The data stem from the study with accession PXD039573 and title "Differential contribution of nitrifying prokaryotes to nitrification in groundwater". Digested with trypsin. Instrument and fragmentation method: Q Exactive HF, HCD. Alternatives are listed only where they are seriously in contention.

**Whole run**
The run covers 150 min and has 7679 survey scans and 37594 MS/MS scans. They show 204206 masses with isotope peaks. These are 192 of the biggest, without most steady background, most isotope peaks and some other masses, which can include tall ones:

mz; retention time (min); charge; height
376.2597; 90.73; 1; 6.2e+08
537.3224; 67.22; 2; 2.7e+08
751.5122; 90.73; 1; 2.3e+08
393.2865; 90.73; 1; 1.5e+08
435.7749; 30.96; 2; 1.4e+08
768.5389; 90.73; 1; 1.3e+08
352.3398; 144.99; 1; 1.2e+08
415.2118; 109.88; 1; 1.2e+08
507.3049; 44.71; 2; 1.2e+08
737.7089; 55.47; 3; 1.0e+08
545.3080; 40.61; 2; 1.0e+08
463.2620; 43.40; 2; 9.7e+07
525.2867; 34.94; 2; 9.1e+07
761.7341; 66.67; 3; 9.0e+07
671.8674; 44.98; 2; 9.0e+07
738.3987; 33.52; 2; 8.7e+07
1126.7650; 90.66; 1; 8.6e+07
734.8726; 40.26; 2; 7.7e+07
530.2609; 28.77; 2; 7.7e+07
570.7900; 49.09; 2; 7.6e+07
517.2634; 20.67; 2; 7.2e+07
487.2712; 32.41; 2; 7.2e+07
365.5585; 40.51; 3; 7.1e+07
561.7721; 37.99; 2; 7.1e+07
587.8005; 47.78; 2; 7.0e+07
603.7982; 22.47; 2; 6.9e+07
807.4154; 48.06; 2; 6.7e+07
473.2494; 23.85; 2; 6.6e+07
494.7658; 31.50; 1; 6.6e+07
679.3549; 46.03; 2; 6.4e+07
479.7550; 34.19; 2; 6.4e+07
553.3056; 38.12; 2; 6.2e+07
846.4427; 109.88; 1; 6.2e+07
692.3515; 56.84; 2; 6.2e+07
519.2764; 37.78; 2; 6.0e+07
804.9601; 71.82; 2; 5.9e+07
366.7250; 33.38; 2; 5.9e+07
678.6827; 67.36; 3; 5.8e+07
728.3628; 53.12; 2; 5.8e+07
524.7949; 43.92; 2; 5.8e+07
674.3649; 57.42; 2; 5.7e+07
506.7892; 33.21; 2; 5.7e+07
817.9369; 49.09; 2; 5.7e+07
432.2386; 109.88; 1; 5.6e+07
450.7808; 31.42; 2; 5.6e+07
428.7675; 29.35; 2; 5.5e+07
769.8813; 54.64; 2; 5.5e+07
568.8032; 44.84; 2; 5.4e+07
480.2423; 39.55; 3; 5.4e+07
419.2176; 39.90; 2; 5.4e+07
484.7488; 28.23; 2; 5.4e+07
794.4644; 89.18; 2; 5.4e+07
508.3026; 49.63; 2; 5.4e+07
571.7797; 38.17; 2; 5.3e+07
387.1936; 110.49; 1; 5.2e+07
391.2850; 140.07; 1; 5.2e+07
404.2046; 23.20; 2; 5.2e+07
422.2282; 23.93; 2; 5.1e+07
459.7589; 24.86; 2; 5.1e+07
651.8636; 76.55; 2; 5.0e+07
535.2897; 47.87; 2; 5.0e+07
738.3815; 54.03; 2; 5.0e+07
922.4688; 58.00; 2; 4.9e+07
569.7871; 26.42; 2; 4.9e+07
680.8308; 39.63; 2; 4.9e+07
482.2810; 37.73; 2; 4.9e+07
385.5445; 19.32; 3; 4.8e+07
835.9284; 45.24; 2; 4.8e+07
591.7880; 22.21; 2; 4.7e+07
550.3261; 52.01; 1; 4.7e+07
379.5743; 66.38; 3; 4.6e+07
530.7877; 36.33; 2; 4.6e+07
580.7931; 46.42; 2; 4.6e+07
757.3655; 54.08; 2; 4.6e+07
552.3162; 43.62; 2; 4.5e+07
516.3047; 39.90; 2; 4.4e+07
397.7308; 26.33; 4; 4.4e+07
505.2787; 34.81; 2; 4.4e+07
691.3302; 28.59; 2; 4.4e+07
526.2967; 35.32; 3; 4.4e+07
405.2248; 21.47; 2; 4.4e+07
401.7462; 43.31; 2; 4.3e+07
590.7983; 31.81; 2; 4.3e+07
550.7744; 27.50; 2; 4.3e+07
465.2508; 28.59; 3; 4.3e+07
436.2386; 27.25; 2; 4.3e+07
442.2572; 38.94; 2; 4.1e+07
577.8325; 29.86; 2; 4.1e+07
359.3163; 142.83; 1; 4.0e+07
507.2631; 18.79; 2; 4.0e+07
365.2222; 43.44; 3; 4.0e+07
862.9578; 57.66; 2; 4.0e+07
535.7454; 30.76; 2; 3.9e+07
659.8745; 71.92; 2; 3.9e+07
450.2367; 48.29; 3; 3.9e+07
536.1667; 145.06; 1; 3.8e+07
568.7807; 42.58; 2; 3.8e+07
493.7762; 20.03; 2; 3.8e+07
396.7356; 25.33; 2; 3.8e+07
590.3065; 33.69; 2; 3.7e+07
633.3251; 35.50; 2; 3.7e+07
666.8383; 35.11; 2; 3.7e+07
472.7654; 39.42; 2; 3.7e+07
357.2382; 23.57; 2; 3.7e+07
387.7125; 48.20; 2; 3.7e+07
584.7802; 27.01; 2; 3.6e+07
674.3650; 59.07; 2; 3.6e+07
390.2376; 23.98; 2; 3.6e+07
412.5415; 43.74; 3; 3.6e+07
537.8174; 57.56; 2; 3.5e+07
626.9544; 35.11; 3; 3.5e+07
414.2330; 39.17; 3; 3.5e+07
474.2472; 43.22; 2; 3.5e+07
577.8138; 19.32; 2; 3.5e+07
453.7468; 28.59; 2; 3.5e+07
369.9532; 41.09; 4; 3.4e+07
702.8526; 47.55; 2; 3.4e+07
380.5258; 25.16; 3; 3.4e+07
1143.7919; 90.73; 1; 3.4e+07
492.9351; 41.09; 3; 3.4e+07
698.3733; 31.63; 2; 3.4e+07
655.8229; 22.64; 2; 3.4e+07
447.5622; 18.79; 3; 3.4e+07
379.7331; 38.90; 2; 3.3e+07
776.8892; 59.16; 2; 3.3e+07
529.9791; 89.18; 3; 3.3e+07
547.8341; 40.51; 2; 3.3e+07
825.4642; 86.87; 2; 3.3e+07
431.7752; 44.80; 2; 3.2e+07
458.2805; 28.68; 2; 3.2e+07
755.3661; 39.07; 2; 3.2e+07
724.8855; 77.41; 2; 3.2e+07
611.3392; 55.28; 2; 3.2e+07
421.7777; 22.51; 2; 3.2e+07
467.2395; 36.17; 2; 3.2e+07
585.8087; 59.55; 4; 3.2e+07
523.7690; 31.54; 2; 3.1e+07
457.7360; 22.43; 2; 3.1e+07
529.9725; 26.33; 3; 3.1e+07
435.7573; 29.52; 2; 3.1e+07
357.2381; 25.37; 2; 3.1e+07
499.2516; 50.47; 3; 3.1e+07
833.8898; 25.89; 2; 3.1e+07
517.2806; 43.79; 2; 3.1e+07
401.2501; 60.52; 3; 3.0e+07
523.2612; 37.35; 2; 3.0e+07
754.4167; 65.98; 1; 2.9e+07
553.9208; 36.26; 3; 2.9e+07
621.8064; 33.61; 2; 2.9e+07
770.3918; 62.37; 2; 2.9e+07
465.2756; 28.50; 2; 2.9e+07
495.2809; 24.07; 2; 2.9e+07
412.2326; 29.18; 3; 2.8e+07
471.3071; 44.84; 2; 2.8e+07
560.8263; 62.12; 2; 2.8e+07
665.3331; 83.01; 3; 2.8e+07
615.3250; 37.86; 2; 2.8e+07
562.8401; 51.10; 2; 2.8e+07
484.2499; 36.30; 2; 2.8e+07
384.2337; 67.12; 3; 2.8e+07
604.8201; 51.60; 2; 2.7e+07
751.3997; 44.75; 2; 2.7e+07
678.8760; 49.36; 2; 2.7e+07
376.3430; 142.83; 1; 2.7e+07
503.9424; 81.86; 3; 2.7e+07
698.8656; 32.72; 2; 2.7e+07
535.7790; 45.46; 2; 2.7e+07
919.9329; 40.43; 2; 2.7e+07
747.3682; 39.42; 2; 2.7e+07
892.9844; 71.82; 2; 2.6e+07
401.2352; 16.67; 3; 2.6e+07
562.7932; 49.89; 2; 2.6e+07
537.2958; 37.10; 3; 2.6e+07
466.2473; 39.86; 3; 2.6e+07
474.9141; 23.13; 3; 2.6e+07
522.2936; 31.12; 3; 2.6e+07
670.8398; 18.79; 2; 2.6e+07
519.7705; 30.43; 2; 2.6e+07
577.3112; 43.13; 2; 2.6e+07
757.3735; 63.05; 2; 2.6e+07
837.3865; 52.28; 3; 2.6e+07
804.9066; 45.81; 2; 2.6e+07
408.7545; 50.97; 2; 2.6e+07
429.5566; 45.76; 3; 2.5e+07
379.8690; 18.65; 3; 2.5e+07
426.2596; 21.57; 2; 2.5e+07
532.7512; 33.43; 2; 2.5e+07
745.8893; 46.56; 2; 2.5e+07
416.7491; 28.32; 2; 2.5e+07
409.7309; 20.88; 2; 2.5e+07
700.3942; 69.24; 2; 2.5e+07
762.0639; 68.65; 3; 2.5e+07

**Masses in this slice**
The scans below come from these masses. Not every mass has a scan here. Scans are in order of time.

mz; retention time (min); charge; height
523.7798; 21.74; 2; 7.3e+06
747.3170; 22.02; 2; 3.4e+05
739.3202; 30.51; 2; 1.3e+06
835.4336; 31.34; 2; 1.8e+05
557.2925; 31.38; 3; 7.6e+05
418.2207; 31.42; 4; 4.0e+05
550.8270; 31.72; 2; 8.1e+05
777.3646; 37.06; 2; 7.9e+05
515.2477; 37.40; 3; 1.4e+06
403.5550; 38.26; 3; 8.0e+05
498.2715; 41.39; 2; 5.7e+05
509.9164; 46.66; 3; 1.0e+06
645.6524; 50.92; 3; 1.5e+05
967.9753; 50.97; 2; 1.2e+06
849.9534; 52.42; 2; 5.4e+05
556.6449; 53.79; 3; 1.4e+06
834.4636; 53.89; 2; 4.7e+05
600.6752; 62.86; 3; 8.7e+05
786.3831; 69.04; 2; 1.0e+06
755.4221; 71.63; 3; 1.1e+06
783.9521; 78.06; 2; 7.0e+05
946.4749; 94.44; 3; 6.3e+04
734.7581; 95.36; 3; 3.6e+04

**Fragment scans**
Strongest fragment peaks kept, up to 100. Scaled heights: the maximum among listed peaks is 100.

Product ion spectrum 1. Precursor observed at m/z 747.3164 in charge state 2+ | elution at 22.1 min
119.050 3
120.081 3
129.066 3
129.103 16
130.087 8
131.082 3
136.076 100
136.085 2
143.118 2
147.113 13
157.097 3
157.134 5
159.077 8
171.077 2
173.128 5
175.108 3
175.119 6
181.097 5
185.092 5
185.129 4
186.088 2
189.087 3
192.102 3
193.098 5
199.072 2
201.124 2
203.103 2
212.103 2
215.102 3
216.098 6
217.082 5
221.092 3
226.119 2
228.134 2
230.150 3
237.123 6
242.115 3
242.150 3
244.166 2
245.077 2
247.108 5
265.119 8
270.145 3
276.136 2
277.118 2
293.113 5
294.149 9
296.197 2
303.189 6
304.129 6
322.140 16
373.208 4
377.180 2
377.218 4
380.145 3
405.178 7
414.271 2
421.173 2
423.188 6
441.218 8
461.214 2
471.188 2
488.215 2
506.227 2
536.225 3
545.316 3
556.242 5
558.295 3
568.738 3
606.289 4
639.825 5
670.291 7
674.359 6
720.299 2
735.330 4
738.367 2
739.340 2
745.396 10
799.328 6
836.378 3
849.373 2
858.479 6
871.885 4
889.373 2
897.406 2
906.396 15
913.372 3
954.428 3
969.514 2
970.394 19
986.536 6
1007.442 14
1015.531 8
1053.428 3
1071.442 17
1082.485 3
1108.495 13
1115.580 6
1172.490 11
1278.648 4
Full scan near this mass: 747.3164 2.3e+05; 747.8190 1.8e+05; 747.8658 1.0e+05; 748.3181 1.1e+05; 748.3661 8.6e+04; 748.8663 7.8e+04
Peak assignments: 136.076 Y immonium, 970.394 y8, 1071.442 y9, 129.103 y1-H2O, 322.140 b3, 906.396 y8-CH4SO, 1007.442 y9-CH4SO, 1108.495 y10-CH4SO, 147.113 y1, 1172.490 y10, 294.149 y2, 441.218 y3, 130.087 y1-NH3, 159.077 b2, 265.119 int. YT, 670.291 y5, 405.178 b4-H2O, 423.188 b4, 237.123 int. YT-CO, 304.129 b3-H2O, 799.328 y6, 247.108 int. YT-H2O, 185.092 int. TT-H2O, 193.098 int. GY-CO, 556.242 y4, 735.330 y6-CH4SO, 606.289 y5-CH4SO, 377.218 y3-CH4SO, 175.108 int. TT-CO, 536.225 y9++, 913.372 y7, 120.081 F immonium, 230.150 y2-CH4SO, 221.092 int. GY, 131.082 a2, 849.373 y7-CH4SO, 203.103 int. TT, 276.136 y2-H2O, 277.118 y2-NH3, 506.227 b5-H2O
Assignment: TGYTTGNENDFM[Oxidation]K
Conf.: 99%

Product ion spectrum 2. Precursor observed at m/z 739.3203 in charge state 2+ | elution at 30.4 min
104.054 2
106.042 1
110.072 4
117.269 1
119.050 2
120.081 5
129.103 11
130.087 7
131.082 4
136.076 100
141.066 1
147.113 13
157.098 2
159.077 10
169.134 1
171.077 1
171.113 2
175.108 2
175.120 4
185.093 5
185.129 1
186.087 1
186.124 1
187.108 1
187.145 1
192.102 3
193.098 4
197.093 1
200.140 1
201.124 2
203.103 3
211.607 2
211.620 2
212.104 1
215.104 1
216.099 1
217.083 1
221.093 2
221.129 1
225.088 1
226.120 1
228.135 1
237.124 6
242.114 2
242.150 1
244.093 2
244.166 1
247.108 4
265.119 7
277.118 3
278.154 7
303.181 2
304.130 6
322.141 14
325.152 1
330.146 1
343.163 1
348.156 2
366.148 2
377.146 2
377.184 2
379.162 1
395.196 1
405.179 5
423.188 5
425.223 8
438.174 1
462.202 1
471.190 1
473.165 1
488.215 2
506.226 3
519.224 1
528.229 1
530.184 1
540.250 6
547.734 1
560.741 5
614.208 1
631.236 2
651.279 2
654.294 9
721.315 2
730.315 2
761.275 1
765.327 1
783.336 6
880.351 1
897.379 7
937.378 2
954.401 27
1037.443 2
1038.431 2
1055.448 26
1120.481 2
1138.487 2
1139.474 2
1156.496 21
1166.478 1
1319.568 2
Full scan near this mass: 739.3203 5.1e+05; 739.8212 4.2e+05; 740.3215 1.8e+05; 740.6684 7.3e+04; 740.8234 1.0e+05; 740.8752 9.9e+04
Relative to scan 1, this peptide measures about 15.99 Da lighter. Recurring here: that scan's b2, b3, b4 and y1. Moved by the same mass: that scan's y2 to 278.154, y3 to 425.223, y4 to 540.250, y5 to 654.294, y6 to 783.336.
Peak assignments: 136.076 Y immonium, 954.401 y8, 1055.448 y9, 1156.496 y10, 322.141 b3, 147.113 y1, 129.103 y1-H2O, 159.077 b2, 654.294 y5, 425.223 y3, 278.154 y2, 130.087 y1-NH3, 897.379 y7, 265.119 int. YT, 783.336 y6, 304.130 b3-H2O, 237.124 int. YT-CO, 540.250 y4, 405.179 b4-H2O, 185.093 int. TT-H2O, 120.081 F immonium, 423.188 b4, 247.108 int. YT-H2O, 131.082 a2, 193.098 int. GY-CO, 203.103 int. TT, 506.226 b5-H2O, 377.146 int. NDF, 175.108 int. TT-CO, 1138.487 y10-H2O, 1038.431 y9-NH3, 221.093 int. GY, 937.378 y8-NH3, 651.279 y11-H2O++, 244.093 int. NE, 1319.568 y11, 1139.474 y10-NH3, 730.315 precursor-H2O++, 104.054 M immonium, 1037.443 y9-H2O, 880.351 y7-NH3, 141.066 b2-H2O, 765.327 y6-H2O, 519.224 y9-H2O++, 216.099 int. NE-CO, 473.165 int. NEND, 395.196 a4, 528.229 y9++
Assignment: TGYTTGNENDFMK
Conf.: 99%

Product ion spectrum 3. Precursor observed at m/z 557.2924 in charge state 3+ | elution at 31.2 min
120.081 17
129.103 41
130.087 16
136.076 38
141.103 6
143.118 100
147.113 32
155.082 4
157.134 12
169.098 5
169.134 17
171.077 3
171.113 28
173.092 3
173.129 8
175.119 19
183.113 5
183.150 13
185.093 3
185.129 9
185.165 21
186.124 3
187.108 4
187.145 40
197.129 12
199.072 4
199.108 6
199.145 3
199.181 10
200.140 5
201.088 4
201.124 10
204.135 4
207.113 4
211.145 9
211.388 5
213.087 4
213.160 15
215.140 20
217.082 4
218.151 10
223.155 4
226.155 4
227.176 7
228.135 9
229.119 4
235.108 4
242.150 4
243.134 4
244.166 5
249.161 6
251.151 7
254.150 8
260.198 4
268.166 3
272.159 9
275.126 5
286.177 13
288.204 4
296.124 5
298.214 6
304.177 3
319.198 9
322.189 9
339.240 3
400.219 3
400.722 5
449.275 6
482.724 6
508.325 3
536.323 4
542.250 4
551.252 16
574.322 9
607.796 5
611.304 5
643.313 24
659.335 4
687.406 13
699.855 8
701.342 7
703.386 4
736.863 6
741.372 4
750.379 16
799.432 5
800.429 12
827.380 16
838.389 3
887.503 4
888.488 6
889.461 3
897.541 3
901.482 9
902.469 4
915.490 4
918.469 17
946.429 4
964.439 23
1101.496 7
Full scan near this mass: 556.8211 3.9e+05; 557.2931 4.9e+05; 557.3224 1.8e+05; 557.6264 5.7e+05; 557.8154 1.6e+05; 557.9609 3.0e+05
Peak assignments: 143.118 a2, 129.103 y1-H2O, 187.145 int. IT-CO, 136.076 Y immonium, 147.113 y1, 171.113 b2, 643.313 y11++, 964.439 y8, 215.140 int. IT, 130.087 y1-NH3, 750.379 y13++, 551.252 y9++, 827.380 y7, 286.177 int. TIA, 157.134 int. IA-CO, 197.129 int. IT-H2O, 201.124 y2-NH3, 218.151 y2, 319.198 y3, 185.129 int. IA, 322.189 int. ALH, 272.159 b3, 254.150 b3-H2O, 699.855 y12++, 251.151 int. LH, 1101.496 y9, 298.214 int. IAL, 482.724 y8++, 244.166 a3, 611.304 y5, 607.796 y10++, 200.140 y2-H2O, 275.126 int. HH, 741.372 y13-H2O++, 155.082 int. TA-H2O, 223.155 int. LH-CO, 217.082 int. SE, 542.250 y9-H2O++, 199.072 int. SE-H2O, 946.429 y8-H2O, 173.092 int. TA, 268.166 int. TIA-H2O
Assignment: GITIALHHSEYETAK
Conf.: 99%

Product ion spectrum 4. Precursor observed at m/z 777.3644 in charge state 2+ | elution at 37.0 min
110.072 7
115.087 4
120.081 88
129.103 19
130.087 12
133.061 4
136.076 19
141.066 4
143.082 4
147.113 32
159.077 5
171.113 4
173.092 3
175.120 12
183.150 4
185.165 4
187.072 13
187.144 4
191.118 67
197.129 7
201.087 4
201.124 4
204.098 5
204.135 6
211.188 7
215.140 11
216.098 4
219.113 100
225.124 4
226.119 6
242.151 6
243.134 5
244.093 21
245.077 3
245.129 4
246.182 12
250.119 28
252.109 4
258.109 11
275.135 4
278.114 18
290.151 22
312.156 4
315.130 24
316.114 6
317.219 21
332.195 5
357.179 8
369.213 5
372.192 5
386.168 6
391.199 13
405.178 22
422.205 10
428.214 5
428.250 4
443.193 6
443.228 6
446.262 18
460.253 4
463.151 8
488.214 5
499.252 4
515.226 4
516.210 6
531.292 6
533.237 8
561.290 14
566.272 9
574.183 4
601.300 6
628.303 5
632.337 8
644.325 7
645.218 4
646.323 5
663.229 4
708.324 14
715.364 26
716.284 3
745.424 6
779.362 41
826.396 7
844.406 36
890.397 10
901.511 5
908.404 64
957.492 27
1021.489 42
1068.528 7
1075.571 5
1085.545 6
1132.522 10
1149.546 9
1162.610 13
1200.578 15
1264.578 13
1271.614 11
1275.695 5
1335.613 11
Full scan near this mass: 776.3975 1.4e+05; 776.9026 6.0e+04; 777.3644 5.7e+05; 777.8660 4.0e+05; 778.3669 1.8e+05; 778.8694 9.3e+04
Peak assignments: 219.113 b2, 120.081 F immonium, 191.118 a2, 908.404 y8, 1021.489 y9, 779.362 y7, 844.406 y8-CH4SO, 147.113 y1, 957.492 y9-CH4SO, 715.364 y7-CH4SO, 315.130 int. ADQ, 405.178 b4, 290.151 b3, 244.093 int. DQ, 317.219 y3, 129.103 y1-H2O, 446.262 y4, 1200.578 y11-CH4SO, 561.290 y5, 708.324 y6, 187.072 int. AD, 1264.578 y11, 130.087 y1-NH3, 246.182 y2, 258.109 int. AAD, 215.140 int. LE-CO, 1271.614 y12-CH4SO, 1335.613 y12, 1132.522 y10-NH3, 890.397 y8-H2O, 1149.546 y10, 566.272 y10-H2O++, 533.237 b5, 463.151 int. EAM[Oxidation]D, 357.179 int. DQL, 644.325 y6-CH4SO, 242.151 int. QL, 316.114 int. DEA, 1085.545 y10-CH4SO, 386.168 int. AADQ, 516.210 b5-NH3, 428.214 int. ADQL, 646.323 b6, 243.134 int. LE, 159.077 int. AD-CO, 143.082 int. AA, 225.124 int. LE-H2O, 216.098 int. DQ-CO, 201.087 int. EA, 428.250 y4-H2O, 171.113 int. AV, 515.226 b5-H2O, 115.087 int. AA-CO, 245.077 int. DE, 173.092 int. EA-CO
Assignment: FAADQLEAM[Oxidation]DEAVK
Conf.: 75%
Not ruled out: something else 25%

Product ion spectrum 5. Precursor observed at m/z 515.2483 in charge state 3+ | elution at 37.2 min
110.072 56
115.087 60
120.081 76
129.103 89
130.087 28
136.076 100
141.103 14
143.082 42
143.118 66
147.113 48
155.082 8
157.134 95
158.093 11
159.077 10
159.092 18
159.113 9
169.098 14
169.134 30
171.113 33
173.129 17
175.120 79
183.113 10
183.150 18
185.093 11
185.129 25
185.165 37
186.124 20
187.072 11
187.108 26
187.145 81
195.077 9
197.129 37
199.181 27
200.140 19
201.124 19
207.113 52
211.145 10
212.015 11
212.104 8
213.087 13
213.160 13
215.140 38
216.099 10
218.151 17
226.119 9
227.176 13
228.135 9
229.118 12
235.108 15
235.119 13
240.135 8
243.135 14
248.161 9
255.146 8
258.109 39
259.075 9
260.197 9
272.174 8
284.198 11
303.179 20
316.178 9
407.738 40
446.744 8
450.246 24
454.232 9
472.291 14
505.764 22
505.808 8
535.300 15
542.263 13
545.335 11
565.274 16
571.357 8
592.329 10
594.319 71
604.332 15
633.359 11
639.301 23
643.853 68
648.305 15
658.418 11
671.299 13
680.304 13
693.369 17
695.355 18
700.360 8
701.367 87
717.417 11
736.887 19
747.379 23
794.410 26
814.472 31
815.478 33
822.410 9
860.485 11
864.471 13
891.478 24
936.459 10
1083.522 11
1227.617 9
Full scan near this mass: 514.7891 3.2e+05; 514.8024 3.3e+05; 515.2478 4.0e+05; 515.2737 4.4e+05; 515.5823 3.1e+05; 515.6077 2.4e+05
Peak assignments: 157.134 a2, 175.120 y1, 120.081 F immonium, 185.129 b2, 450.246 y4, 303.179 y3, 693.369 y6, 565.274 y5, 648.305 y11-CH4SO++, 542.263 y9++, 680.304 y11++, 671.299 y11-H2O++, 158.093 y1-NH3, 1083.522 y9, 936.459 y8, 822.410 y7
Assignment: AIEM[Oxidation]FNEKDFAGR
Conf.: 99%

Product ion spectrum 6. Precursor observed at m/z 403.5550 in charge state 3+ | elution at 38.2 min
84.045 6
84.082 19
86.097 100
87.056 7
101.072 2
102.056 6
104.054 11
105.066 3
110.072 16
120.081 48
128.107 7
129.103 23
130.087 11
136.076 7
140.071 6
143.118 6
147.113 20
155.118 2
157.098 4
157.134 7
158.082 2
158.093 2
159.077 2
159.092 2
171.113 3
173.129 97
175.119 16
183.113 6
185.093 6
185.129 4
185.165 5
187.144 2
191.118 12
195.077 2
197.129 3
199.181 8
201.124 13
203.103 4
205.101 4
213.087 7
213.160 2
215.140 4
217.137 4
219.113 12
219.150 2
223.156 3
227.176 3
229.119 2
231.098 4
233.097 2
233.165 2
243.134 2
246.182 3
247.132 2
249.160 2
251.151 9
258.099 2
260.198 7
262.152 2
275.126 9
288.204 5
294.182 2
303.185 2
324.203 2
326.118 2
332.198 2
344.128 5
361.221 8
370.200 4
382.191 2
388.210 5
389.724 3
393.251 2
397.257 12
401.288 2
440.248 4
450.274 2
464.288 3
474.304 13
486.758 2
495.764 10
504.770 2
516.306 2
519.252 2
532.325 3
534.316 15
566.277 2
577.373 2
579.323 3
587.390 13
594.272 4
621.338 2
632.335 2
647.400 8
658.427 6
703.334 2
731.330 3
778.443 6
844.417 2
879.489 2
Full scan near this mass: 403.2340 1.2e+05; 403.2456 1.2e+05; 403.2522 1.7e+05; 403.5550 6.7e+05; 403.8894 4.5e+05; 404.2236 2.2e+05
Peak assignments: 86.097 L/I immonium, 173.129 a2, 129.103 y1-H2O, 147.113 y1, 84.082 K-NH3 immonium, 110.072 H immonium, 534.316 y4, 201.124 b2, 397.257 y3, 104.054 M immonium, 130.087 y1-NH3, 495.764 y8-H2O++, 275.126 int. HH, 251.151 int. IH, 647.400 y5, 213.087 int. ET-H2O, 260.198 y2, 183.113 b2-H2O, 778.443 y6, 102.056 E immonium, 84.045 E-H2O immonium, 388.210 int. IHH, 205.101 int. TM-CO, 203.103 int. ET-CO, 440.248 y7++, 231.098 int. ET, 215.140 int. IE-CO, 223.156 int. IH-CO, 389.724 y6++, 516.306 y4-H2O, 243.134 int. IE, 233.097 int. TM, 382.191 int. MIH, 879.489 y7, 247.132 int. HH-CO, 519.252 int. MIHH, 324.203 y5++, 504.770 y8++
Assignment: SIETMIHHLK
Conf.: 99%

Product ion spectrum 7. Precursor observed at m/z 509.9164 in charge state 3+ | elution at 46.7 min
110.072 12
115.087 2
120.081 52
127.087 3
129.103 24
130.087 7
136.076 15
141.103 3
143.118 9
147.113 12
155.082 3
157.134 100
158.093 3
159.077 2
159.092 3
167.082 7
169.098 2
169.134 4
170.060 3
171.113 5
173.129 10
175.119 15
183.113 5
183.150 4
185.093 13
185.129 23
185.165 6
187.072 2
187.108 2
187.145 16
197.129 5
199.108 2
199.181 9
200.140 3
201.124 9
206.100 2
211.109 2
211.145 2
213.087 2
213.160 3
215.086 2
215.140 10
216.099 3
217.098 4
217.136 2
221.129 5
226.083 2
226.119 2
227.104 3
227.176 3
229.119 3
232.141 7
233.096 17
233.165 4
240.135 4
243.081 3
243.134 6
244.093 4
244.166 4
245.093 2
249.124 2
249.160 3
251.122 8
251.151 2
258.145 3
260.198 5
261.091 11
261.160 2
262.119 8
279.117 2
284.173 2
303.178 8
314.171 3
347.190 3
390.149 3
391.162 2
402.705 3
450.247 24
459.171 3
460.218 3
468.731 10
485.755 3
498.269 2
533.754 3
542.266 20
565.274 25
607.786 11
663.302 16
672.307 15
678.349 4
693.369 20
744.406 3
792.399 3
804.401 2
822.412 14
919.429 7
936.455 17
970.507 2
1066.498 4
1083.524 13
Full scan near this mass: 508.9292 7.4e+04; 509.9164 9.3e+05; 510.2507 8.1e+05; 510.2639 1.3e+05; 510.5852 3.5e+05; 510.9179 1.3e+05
Against scan 5, the neutral mass is about 16.00 Da lighter. The peaks in common include that scan's y3, y4, y5, y6, y7, y8, y9 and y9++. Moved by the same mass, divided by the ion's charge: that scan's y11++ to 672.307.
Peak assignments: 157.134 a2, 120.081 F immonium, 565.274 y5, 450.247 y4, 185.129 b2, 542.266 y9++, 693.369 y6, 936.455 y8, 233.096 int. EM-CO, 663.302 y11-H2O++, 175.119 y1, 672.307 y11++, 822.412 y7, 1083.524 y9, 607.786 y10++, 261.091 int. EM, 468.731 y8++, 215.140 int. IE-CO, 251.122 int. MF-CO, 303.178 y3, 262.119 int. FN, 232.141 y2, 919.429 y8-NH3, 243.134 int. IE, 244.093 int. NE, 1066.498 y9-NH3, 240.135 int. EK-H2O, 460.218 y8-NH3++, 158.093 y1-NH3, 402.705 y7-H2O++, 258.145 int. EK, 347.190 y6++, 243.081 int. EM-H2O, 533.754 y9-NH3++, 314.171 b3, 216.099 int. NE-CO, 226.083 int. NE-H2O, 391.162 int. FNE, 279.117 int. MF, 804.401 y7-H2O
Assignment: AIEMFNEKDFAGR
Conf.: 99%

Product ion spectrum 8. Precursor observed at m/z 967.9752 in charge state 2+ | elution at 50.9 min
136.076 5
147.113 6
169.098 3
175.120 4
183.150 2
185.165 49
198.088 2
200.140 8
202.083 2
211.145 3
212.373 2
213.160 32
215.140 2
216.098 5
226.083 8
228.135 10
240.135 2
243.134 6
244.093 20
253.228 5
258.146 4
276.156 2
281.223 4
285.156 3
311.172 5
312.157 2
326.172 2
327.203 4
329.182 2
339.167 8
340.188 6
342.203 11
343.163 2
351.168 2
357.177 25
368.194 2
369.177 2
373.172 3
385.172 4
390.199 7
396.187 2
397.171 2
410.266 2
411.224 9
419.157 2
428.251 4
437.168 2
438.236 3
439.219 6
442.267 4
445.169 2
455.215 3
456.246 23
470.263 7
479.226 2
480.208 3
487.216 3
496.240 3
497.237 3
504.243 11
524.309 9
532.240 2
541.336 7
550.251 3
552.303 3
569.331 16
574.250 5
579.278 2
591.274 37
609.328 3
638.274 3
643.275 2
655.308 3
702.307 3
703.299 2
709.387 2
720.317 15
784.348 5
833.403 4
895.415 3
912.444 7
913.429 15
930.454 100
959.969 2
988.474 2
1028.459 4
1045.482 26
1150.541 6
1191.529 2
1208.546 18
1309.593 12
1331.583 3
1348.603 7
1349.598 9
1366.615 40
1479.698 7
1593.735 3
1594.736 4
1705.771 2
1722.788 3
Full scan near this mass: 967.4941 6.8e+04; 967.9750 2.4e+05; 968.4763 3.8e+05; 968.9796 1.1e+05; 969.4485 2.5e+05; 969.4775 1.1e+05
Peak assignments: 930.454 y8, 185.165 a2, 1366.615 y12, 591.274 y5, 213.160 b2, 1045.482 y9, 357.177 int. IEN, 456.246 b4, 244.093 int. EN, 1208.546 y10, 569.331 b5, 720.317 y6, 913.429 y8-NH3, 1309.593 y11, 342.203 b3, 504.243 y4, 228.135 int. NL, 1349.598 y12-NH3, 200.140 int. NL-CO, 339.167 int. IEN-H2O, 226.083 int. EN-H2O, 1348.603 y12-H2O, 912.444 y8-H2O, 470.263 int. IENL, 390.199 y3, 1479.698 y13, 541.336 a5, 243.134 int. IE, 340.188 int. PLE, 147.113 y1, 439.219 b4-NH3, 136.076 Y immonium, 216.098 int. EN-CO, 574.250 y5-NH3, 1594.736 y14 isotope, 1028.459 y9-NH3, 833.403 y7, 428.251 a4, 258.146 y2-H2O, 702.307 y6-H2O, 655.308 int. PLESNN, 609.328 b6-NH3, 1593.735 y14, 552.303 b5-NH3, 211.145 int. PL, 285.156 int. NLG, 373.172 y3-NH3, 438.236 b4-H2O, 1722.788 y15, 487.216 y4-NH3, 455.215 int. DPLE, 437.168 int. GTYD, 183.150 int. PL-CO, 445.169 int. ESNN, 276.156 y2, 215.140 int. IE-CO, 709.387 b7-H2O, 326.172 int. DPL, 988.474 b9-NH3, 1705.771 y15-NH3, 202.083 int. SN, 1191.529 y10-NH3
Assignment: VIENLGTYDPLESNNEK
Conf.: 99%

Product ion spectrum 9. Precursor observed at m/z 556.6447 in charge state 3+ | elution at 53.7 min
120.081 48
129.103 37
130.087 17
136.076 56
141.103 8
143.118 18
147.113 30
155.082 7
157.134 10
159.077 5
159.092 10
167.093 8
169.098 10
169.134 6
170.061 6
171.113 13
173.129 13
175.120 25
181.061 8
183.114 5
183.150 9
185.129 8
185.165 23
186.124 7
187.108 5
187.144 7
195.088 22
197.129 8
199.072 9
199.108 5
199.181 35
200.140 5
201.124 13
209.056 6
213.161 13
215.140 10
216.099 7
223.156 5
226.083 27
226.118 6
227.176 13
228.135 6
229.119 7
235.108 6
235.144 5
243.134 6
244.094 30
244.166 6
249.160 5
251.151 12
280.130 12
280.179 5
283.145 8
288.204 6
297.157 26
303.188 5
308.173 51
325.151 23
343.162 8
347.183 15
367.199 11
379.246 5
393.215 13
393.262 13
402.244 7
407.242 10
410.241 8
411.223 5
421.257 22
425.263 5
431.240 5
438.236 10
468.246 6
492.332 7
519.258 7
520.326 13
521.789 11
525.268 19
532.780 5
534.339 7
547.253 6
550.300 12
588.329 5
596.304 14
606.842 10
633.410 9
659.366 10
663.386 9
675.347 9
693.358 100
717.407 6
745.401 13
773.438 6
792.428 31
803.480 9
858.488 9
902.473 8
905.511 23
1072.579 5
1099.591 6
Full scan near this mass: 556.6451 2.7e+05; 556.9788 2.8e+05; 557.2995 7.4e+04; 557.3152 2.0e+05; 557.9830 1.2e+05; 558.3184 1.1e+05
Peak assignments: 693.358 y7, 136.076 Y immonium, 308.173 int. LGH, 129.103 y1-H2O, 792.428 y8, 244.094 b2, 147.113 y1, 226.083 b2-H2O, 325.151 b3-H2O, 905.511 y9, 421.257 int. ILGH, 525.268 y5, 130.087 y1-NH3, 347.183 y7++, 596.304 y6, 745.401 b7-H2O, 550.300 y11++, 521.789 y10++, 367.199 y3, 606.842 y12++, 438.236 b4-H2O, 407.242 int. GHLV, 858.488 b8-H2O, 663.386 y13++, 675.347 y7-H2O, 343.162 b3, 216.099 a2, 468.246 y4, 547.253 int. PAGTGY, 226.118 int. PAG, 1099.591 y11
Assignment: ENVILGHLVPAGTGYK
Conf.: 99%

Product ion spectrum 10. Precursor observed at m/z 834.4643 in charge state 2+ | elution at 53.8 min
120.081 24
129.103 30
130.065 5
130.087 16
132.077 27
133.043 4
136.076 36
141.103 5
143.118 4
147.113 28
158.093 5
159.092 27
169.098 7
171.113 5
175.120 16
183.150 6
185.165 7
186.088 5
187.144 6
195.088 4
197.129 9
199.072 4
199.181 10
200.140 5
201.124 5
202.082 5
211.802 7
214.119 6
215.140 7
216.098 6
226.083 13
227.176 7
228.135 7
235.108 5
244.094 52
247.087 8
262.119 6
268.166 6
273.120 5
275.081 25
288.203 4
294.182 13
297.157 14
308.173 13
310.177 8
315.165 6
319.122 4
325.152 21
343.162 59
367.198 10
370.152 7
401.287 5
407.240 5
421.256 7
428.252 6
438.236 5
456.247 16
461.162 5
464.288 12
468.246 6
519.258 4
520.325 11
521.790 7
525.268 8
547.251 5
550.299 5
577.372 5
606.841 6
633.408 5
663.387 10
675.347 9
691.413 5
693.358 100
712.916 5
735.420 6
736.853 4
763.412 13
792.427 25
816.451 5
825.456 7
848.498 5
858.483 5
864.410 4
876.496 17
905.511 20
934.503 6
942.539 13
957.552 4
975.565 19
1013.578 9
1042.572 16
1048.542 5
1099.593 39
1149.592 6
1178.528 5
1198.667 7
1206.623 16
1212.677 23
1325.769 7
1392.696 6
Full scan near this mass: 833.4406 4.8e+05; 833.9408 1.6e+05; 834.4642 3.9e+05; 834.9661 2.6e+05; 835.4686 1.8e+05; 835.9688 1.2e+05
Same neutral mass as scan 9, in a different charge state and at about the same time. The peaks in common include scan 9's y7, y8, y9, y10++, y11, y11++, y12++ and y13++.
Peak assignments: 693.358 y7, 343.162 b3, 244.094 b2, 1099.593 y11, 136.076 Y immonium, 129.103 y1-H2O, 147.113 y1, 792.427 y8, 1212.677 y12, 325.152 b3-H2O, 905.511 y9, 975.565 b9, 876.496 b8, 130.087 y1-NH3, 456.247 b4, 1042.572 y10, 226.083 b2-H2O, 763.412 b7, 308.173 int. LGH, 367.198 y3, 199.181 int. IL-CO, 663.387 y13++, 675.347 y7-H2O, 197.129 int. VP, 310.177 y2, 525.268 y5, 1325.769 y13, 421.256 int. ILGH, 521.790 y10++, 825.456 precursor-H2O++, 227.176 int. IL, 169.098 int. PA, 735.420 a7, 428.252 a4, 216.098 a2, 468.246 y4, 214.119 int. NV, 315.165 a3, 606.841 y12++, 268.166 int. VPA, 171.113 int. LG, 438.236 b4-H2O, 407.240 int. GHLV, 550.299 y11++, 858.483 b8-H2O, 141.103 int. PA-CO, 848.498 a8, 712.916 y14++, 547.251 int. PAGTGY, 143.118 int. LG-CO, 957.552 b9-H2O, 195.088 int. GH
Assignment: ENVILGHLVPAGTGYK
Conf.: 99%

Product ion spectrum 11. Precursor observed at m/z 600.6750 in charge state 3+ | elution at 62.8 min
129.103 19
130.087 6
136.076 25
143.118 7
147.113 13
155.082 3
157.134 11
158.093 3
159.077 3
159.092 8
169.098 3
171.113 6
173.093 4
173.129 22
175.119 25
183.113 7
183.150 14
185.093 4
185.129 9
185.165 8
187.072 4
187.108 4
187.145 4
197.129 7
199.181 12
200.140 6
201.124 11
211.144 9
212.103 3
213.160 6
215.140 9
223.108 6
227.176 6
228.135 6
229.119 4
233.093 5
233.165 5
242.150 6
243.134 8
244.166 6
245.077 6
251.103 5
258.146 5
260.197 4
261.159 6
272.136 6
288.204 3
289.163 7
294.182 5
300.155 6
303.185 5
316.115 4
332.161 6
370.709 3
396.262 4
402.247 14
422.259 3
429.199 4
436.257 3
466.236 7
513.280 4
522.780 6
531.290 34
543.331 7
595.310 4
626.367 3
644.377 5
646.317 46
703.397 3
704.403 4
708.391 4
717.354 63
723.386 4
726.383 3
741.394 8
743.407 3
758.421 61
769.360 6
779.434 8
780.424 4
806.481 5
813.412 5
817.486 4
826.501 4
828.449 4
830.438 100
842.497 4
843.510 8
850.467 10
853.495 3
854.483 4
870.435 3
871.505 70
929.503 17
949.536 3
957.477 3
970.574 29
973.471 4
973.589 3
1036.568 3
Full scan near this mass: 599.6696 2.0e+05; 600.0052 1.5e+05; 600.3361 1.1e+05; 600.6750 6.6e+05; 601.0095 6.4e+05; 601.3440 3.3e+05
Peak assignments: 830.438 y7, 871.505 b8, 717.354 y6, 758.421 b7, 646.317 y5, 531.290 y4, 970.574 b9, 175.119 y1, 929.503 y8, 183.150 int. PI-CO, 402.247 y3, 157.134 int. LA-CO, 215.140 int. EI-CO, 211.144 int. PI, 185.129 int. LA, 741.394 b7-NH3, 843.510 a8, 185.165 int. IV-CO, 243.134 int. EI, 543.331 b5, 289.163 y2, 228.135 int. NI, 272.136 y2-NH3, 300.155 int. LAD, 200.140 int. NI-CO, 213.160 int. IV, 261.159 int. IF, 245.077 int. DE, 813.412 y7-NH3, 233.165 int. IF-CO, 644.377 b6, 513.280 y4-H2O, 429.199 int. LADE, 854.483 b8-NH3, 316.115 int. ADE, 396.262 b4, 187.072 int. AD, 370.709 b7-H2O++, 155.082 int. GP, 436.257 b8++, 159.077 int. AD-CO, 626.367 b6-H2O, 853.495 b8-H2O, 169.098 b2-NH3, 158.093 y1-NH3
Assignment: KGPIFTNIVLADEINR
Conf.: 99%

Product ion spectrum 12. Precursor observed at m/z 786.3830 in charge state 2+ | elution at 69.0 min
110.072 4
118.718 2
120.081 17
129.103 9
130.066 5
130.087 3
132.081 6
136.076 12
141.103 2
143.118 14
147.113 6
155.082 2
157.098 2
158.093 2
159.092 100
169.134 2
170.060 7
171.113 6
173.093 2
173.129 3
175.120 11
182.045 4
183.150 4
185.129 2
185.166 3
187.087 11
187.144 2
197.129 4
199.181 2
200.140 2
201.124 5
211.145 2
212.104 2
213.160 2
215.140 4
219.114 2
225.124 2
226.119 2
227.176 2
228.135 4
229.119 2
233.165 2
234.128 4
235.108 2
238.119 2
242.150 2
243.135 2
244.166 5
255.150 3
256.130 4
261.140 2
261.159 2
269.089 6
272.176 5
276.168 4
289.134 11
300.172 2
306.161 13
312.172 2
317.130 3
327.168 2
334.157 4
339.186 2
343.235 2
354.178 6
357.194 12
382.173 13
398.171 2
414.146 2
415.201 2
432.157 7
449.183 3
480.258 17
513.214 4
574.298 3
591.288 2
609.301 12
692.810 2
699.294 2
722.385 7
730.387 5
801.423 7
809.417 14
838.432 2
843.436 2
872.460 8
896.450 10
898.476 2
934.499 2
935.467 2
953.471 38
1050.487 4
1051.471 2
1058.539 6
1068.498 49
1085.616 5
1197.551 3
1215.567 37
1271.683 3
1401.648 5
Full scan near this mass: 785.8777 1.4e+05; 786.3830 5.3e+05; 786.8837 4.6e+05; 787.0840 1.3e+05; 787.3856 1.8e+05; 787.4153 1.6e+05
Peak assignments: 159.092 W immonium, 1068.498 y10, 953.471 y9, 1215.567 y11, 120.081 F immonium, 480.258 y4, 809.417 y7, 143.118 a2, 306.161 int. WF-CO, 609.301 y5, 357.194 b3, 175.120 y1, 896.450 y8, 722.385 y6, 171.113 b2, 272.176 int. IW-CO, 1401.648 y12, 201.124 int. SI, 276.168 y2, 215.140 int. IE-CO, 334.157 int. WF, 1050.487 y10-H2O, 449.183 int. WFD, 1197.551 y11-H2O, 173.129 int. SI-CO, 1051.471 y10-NH3, 692.810 y12-NH3++, 243.135 int. IE, 300.172 int. IW, 935.467 y9-H2O, 339.186 b3-H2O, 158.093 y1-NH3, 225.124 int. IE-H2O, 591.288 y5-H2O
Assignment: GIWFDGSSIEGFTR
Conf.: 99%

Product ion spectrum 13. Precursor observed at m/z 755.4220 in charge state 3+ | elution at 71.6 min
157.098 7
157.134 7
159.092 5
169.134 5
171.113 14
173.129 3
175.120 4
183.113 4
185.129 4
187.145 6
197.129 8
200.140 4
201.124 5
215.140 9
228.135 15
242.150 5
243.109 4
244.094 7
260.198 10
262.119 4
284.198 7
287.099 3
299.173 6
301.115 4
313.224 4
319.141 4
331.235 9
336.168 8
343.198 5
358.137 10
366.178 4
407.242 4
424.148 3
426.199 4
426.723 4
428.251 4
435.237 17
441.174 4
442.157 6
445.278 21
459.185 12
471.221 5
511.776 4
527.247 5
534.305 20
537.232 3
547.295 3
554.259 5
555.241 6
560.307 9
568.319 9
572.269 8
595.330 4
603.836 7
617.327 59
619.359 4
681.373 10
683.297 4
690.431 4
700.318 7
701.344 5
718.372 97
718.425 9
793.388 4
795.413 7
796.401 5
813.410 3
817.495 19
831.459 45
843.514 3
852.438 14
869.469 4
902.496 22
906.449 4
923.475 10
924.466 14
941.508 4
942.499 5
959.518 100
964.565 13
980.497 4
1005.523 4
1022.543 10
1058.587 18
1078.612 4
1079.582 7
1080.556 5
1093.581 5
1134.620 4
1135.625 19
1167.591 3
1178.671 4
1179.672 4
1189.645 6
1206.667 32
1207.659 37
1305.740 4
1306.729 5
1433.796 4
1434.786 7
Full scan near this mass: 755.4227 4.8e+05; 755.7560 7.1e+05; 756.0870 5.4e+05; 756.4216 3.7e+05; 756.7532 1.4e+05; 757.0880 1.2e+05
Peak assignments: 959.518 y10, 718.372 y7, 617.327 y6, 831.459 y8, 1206.667 b12, 902.496 y9, 445.278 y4, 534.305 int. PTHVV, 1135.625 b11, 817.495 b8, 1058.587 y11, 435.237 int. PTHV, 228.135 int. GAV, 171.113 b2, 964.565 b9, 681.373 int. PTHVVF, 358.137 int. GDNA, 260.198 y2, 568.319 b11++, 718.425 b7, 560.307 y5, 331.235 y3, 215.140 int. LT, 336.168 int. PTH, 197.129 int. LT-H2O, 284.198 b3, 157.134 int. AL-CO, 157.098 int. VG, 603.836 b12++, 1189.645 b12-NH3, 187.145 int. LT-CO, 299.173 int. NAL, 343.198 int. GALT, 242.150 int. GAL, 701.344 y7-NH3, 942.499 y19++, 690.431 a7, 313.224 y3-H2O, 619.359 b6, 941.508 y10-H2O, 1179.672 a12 isotope, 243.109 int. NGA, 1305.740 b13, 1078.612 b10, 1178.671 a12, 262.119 int. FN, 319.141 int. FNG, 1433.796 b15, 428.251 y4-NH3, 185.129 int. AL, 301.115 int. DNA, 287.099 int. GDN
Assignment: GLIPTHVVFNGAVGALTGDNALK
Conf.: 99%

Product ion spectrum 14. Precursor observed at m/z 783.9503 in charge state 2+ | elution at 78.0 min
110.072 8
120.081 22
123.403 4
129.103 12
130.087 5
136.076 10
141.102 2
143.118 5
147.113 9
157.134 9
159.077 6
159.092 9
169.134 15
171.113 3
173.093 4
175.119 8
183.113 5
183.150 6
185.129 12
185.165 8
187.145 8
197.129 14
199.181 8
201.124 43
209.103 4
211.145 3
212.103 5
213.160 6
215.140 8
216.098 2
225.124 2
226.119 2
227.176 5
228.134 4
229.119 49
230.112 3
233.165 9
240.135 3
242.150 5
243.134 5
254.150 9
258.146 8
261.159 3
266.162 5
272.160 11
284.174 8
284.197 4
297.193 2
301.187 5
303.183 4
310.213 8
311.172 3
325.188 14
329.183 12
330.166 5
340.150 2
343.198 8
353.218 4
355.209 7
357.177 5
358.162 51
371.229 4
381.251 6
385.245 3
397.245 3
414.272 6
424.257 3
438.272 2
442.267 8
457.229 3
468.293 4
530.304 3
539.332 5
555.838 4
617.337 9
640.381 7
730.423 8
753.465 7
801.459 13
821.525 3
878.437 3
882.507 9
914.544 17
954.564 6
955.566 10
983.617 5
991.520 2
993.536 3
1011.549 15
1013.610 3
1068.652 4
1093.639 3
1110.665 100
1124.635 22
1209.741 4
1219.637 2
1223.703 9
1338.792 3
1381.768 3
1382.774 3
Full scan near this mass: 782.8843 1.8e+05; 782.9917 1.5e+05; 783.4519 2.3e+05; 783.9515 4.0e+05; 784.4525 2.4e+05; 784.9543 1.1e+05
Peak assignments: 1110.665 y10, 358.162 b3, 229.119 b2, 201.124 a2, 914.544 y8, 801.459 y7, 329.183 int. LSQ, 272.160 int. ALS, 617.337 y5, 254.150 int. ALS-H2O, 730.423 y6, 310.213 int. PVI, 175.119 y1, 442.267 int. LSQL, 381.251 int. PVIA, 330.166 a3, 1209.741 y11, 284.197 int. VIA, 555.838 y10++, 385.245 int. IALS, 530.304 y4, 1093.639 y10-NH3, 457.229 b4, 1013.610 y9, 311.172 int. LSQ-H2O, 340.150 b3-H2O
Assignment: DLQ[Deamidated]VPVIALSQLNR
Conf.: 99%

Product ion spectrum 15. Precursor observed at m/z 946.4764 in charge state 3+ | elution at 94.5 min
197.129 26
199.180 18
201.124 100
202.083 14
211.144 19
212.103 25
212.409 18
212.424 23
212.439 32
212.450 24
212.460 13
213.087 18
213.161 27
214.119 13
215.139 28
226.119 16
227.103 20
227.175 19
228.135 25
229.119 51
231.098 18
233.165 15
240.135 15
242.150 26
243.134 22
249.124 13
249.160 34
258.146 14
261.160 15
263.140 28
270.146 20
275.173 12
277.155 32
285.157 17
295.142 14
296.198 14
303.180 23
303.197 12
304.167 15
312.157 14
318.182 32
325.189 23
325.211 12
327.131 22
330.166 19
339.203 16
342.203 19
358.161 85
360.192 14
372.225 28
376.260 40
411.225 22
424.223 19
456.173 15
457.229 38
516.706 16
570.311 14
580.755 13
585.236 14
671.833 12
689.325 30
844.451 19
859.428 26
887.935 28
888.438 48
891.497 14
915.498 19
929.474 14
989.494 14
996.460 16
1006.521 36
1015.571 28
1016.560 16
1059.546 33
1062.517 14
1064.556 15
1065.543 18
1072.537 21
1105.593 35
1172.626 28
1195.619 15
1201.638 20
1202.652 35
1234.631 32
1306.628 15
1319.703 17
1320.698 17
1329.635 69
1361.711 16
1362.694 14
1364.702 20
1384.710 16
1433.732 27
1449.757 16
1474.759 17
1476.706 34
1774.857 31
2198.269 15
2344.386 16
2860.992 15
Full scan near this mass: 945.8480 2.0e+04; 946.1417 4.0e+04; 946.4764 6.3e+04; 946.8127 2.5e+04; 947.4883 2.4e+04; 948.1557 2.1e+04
Peak assignments: 201.124 a2, 358.161 b3, 229.119 b2, 888.438 y15++ isotope, 457.229 b4, 1059.546 y9, 1774.857 y15, 689.325 y5, 1172.626 y10, 887.935 y15++, 859.428 y7, 327.131 int. DPN, 330.166 a3, 342.203 int. EVL, 1320.698 y11 isotope, 1319.703 y11, 456.173 int. PNDE, 258.146 y2-H2O, 570.311 b5
Assignment: EVEVLYLTDPNDEFILSGLHEFEK at M+1
Conf.: 80%
Not ruled out: VEEVLYLTDPNDEFILSGLHEFEK at M+1 5%

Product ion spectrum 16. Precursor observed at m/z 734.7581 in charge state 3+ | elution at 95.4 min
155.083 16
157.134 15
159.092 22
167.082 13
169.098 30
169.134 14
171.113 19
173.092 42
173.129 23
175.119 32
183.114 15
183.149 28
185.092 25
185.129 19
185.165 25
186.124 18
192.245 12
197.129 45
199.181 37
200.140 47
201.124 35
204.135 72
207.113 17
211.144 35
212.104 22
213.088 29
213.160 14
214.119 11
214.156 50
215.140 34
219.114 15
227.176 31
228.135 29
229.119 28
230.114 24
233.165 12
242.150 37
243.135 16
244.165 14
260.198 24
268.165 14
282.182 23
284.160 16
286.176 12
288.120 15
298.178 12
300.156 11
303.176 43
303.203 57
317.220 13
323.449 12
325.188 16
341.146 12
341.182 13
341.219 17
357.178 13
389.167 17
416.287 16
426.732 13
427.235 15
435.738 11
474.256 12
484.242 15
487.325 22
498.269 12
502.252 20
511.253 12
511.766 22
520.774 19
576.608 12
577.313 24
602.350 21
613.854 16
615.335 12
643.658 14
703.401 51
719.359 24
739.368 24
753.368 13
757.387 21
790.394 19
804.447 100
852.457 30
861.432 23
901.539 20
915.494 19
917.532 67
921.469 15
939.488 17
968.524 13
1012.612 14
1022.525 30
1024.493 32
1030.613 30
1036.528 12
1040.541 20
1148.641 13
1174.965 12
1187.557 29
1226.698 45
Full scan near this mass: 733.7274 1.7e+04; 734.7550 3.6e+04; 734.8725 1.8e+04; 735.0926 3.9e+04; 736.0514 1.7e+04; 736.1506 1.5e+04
Peak assignments: no ion series assigned
Assignment: not identified

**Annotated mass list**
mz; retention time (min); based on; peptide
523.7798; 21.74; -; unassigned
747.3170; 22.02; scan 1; TGYTTGNENDFM[Oxidation]K
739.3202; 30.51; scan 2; TGYTTGNENDFMK
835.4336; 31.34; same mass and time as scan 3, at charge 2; GITIALHHSEYETAK
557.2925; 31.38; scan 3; GITIALHHSEYETAK
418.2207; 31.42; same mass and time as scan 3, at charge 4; GITIALHHSEYETAK
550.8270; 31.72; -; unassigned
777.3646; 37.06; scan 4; FAADQLEAM[Oxidation]DEAVK (uncertain)
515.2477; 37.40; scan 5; AIEM[Oxidation]FNEKDFAGR
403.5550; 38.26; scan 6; SIETMIHHLK
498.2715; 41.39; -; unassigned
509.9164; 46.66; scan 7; AIEMFNEKDFAGR
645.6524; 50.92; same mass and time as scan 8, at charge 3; VIENLGTYDPLESNNEK
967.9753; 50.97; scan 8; VIENLGTYDPLESNNEK
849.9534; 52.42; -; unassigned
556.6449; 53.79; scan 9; ENVILGHLVPAGTGYK
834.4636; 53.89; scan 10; ENVILGHLVPAGTGYK
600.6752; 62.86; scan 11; KGPIFTNIVLADEINR
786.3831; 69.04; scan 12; GIWFDGSSIEGFTR
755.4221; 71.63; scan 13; GLIPTHVVFNGAVGALTGDNALK
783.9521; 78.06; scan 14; DLQ[Deamidated]VPVIALSQLNR
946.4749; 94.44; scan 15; EVEVLYLTDPNDEFILSGLHEFEK at M+1 (uncertain)
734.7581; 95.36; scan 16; unassigned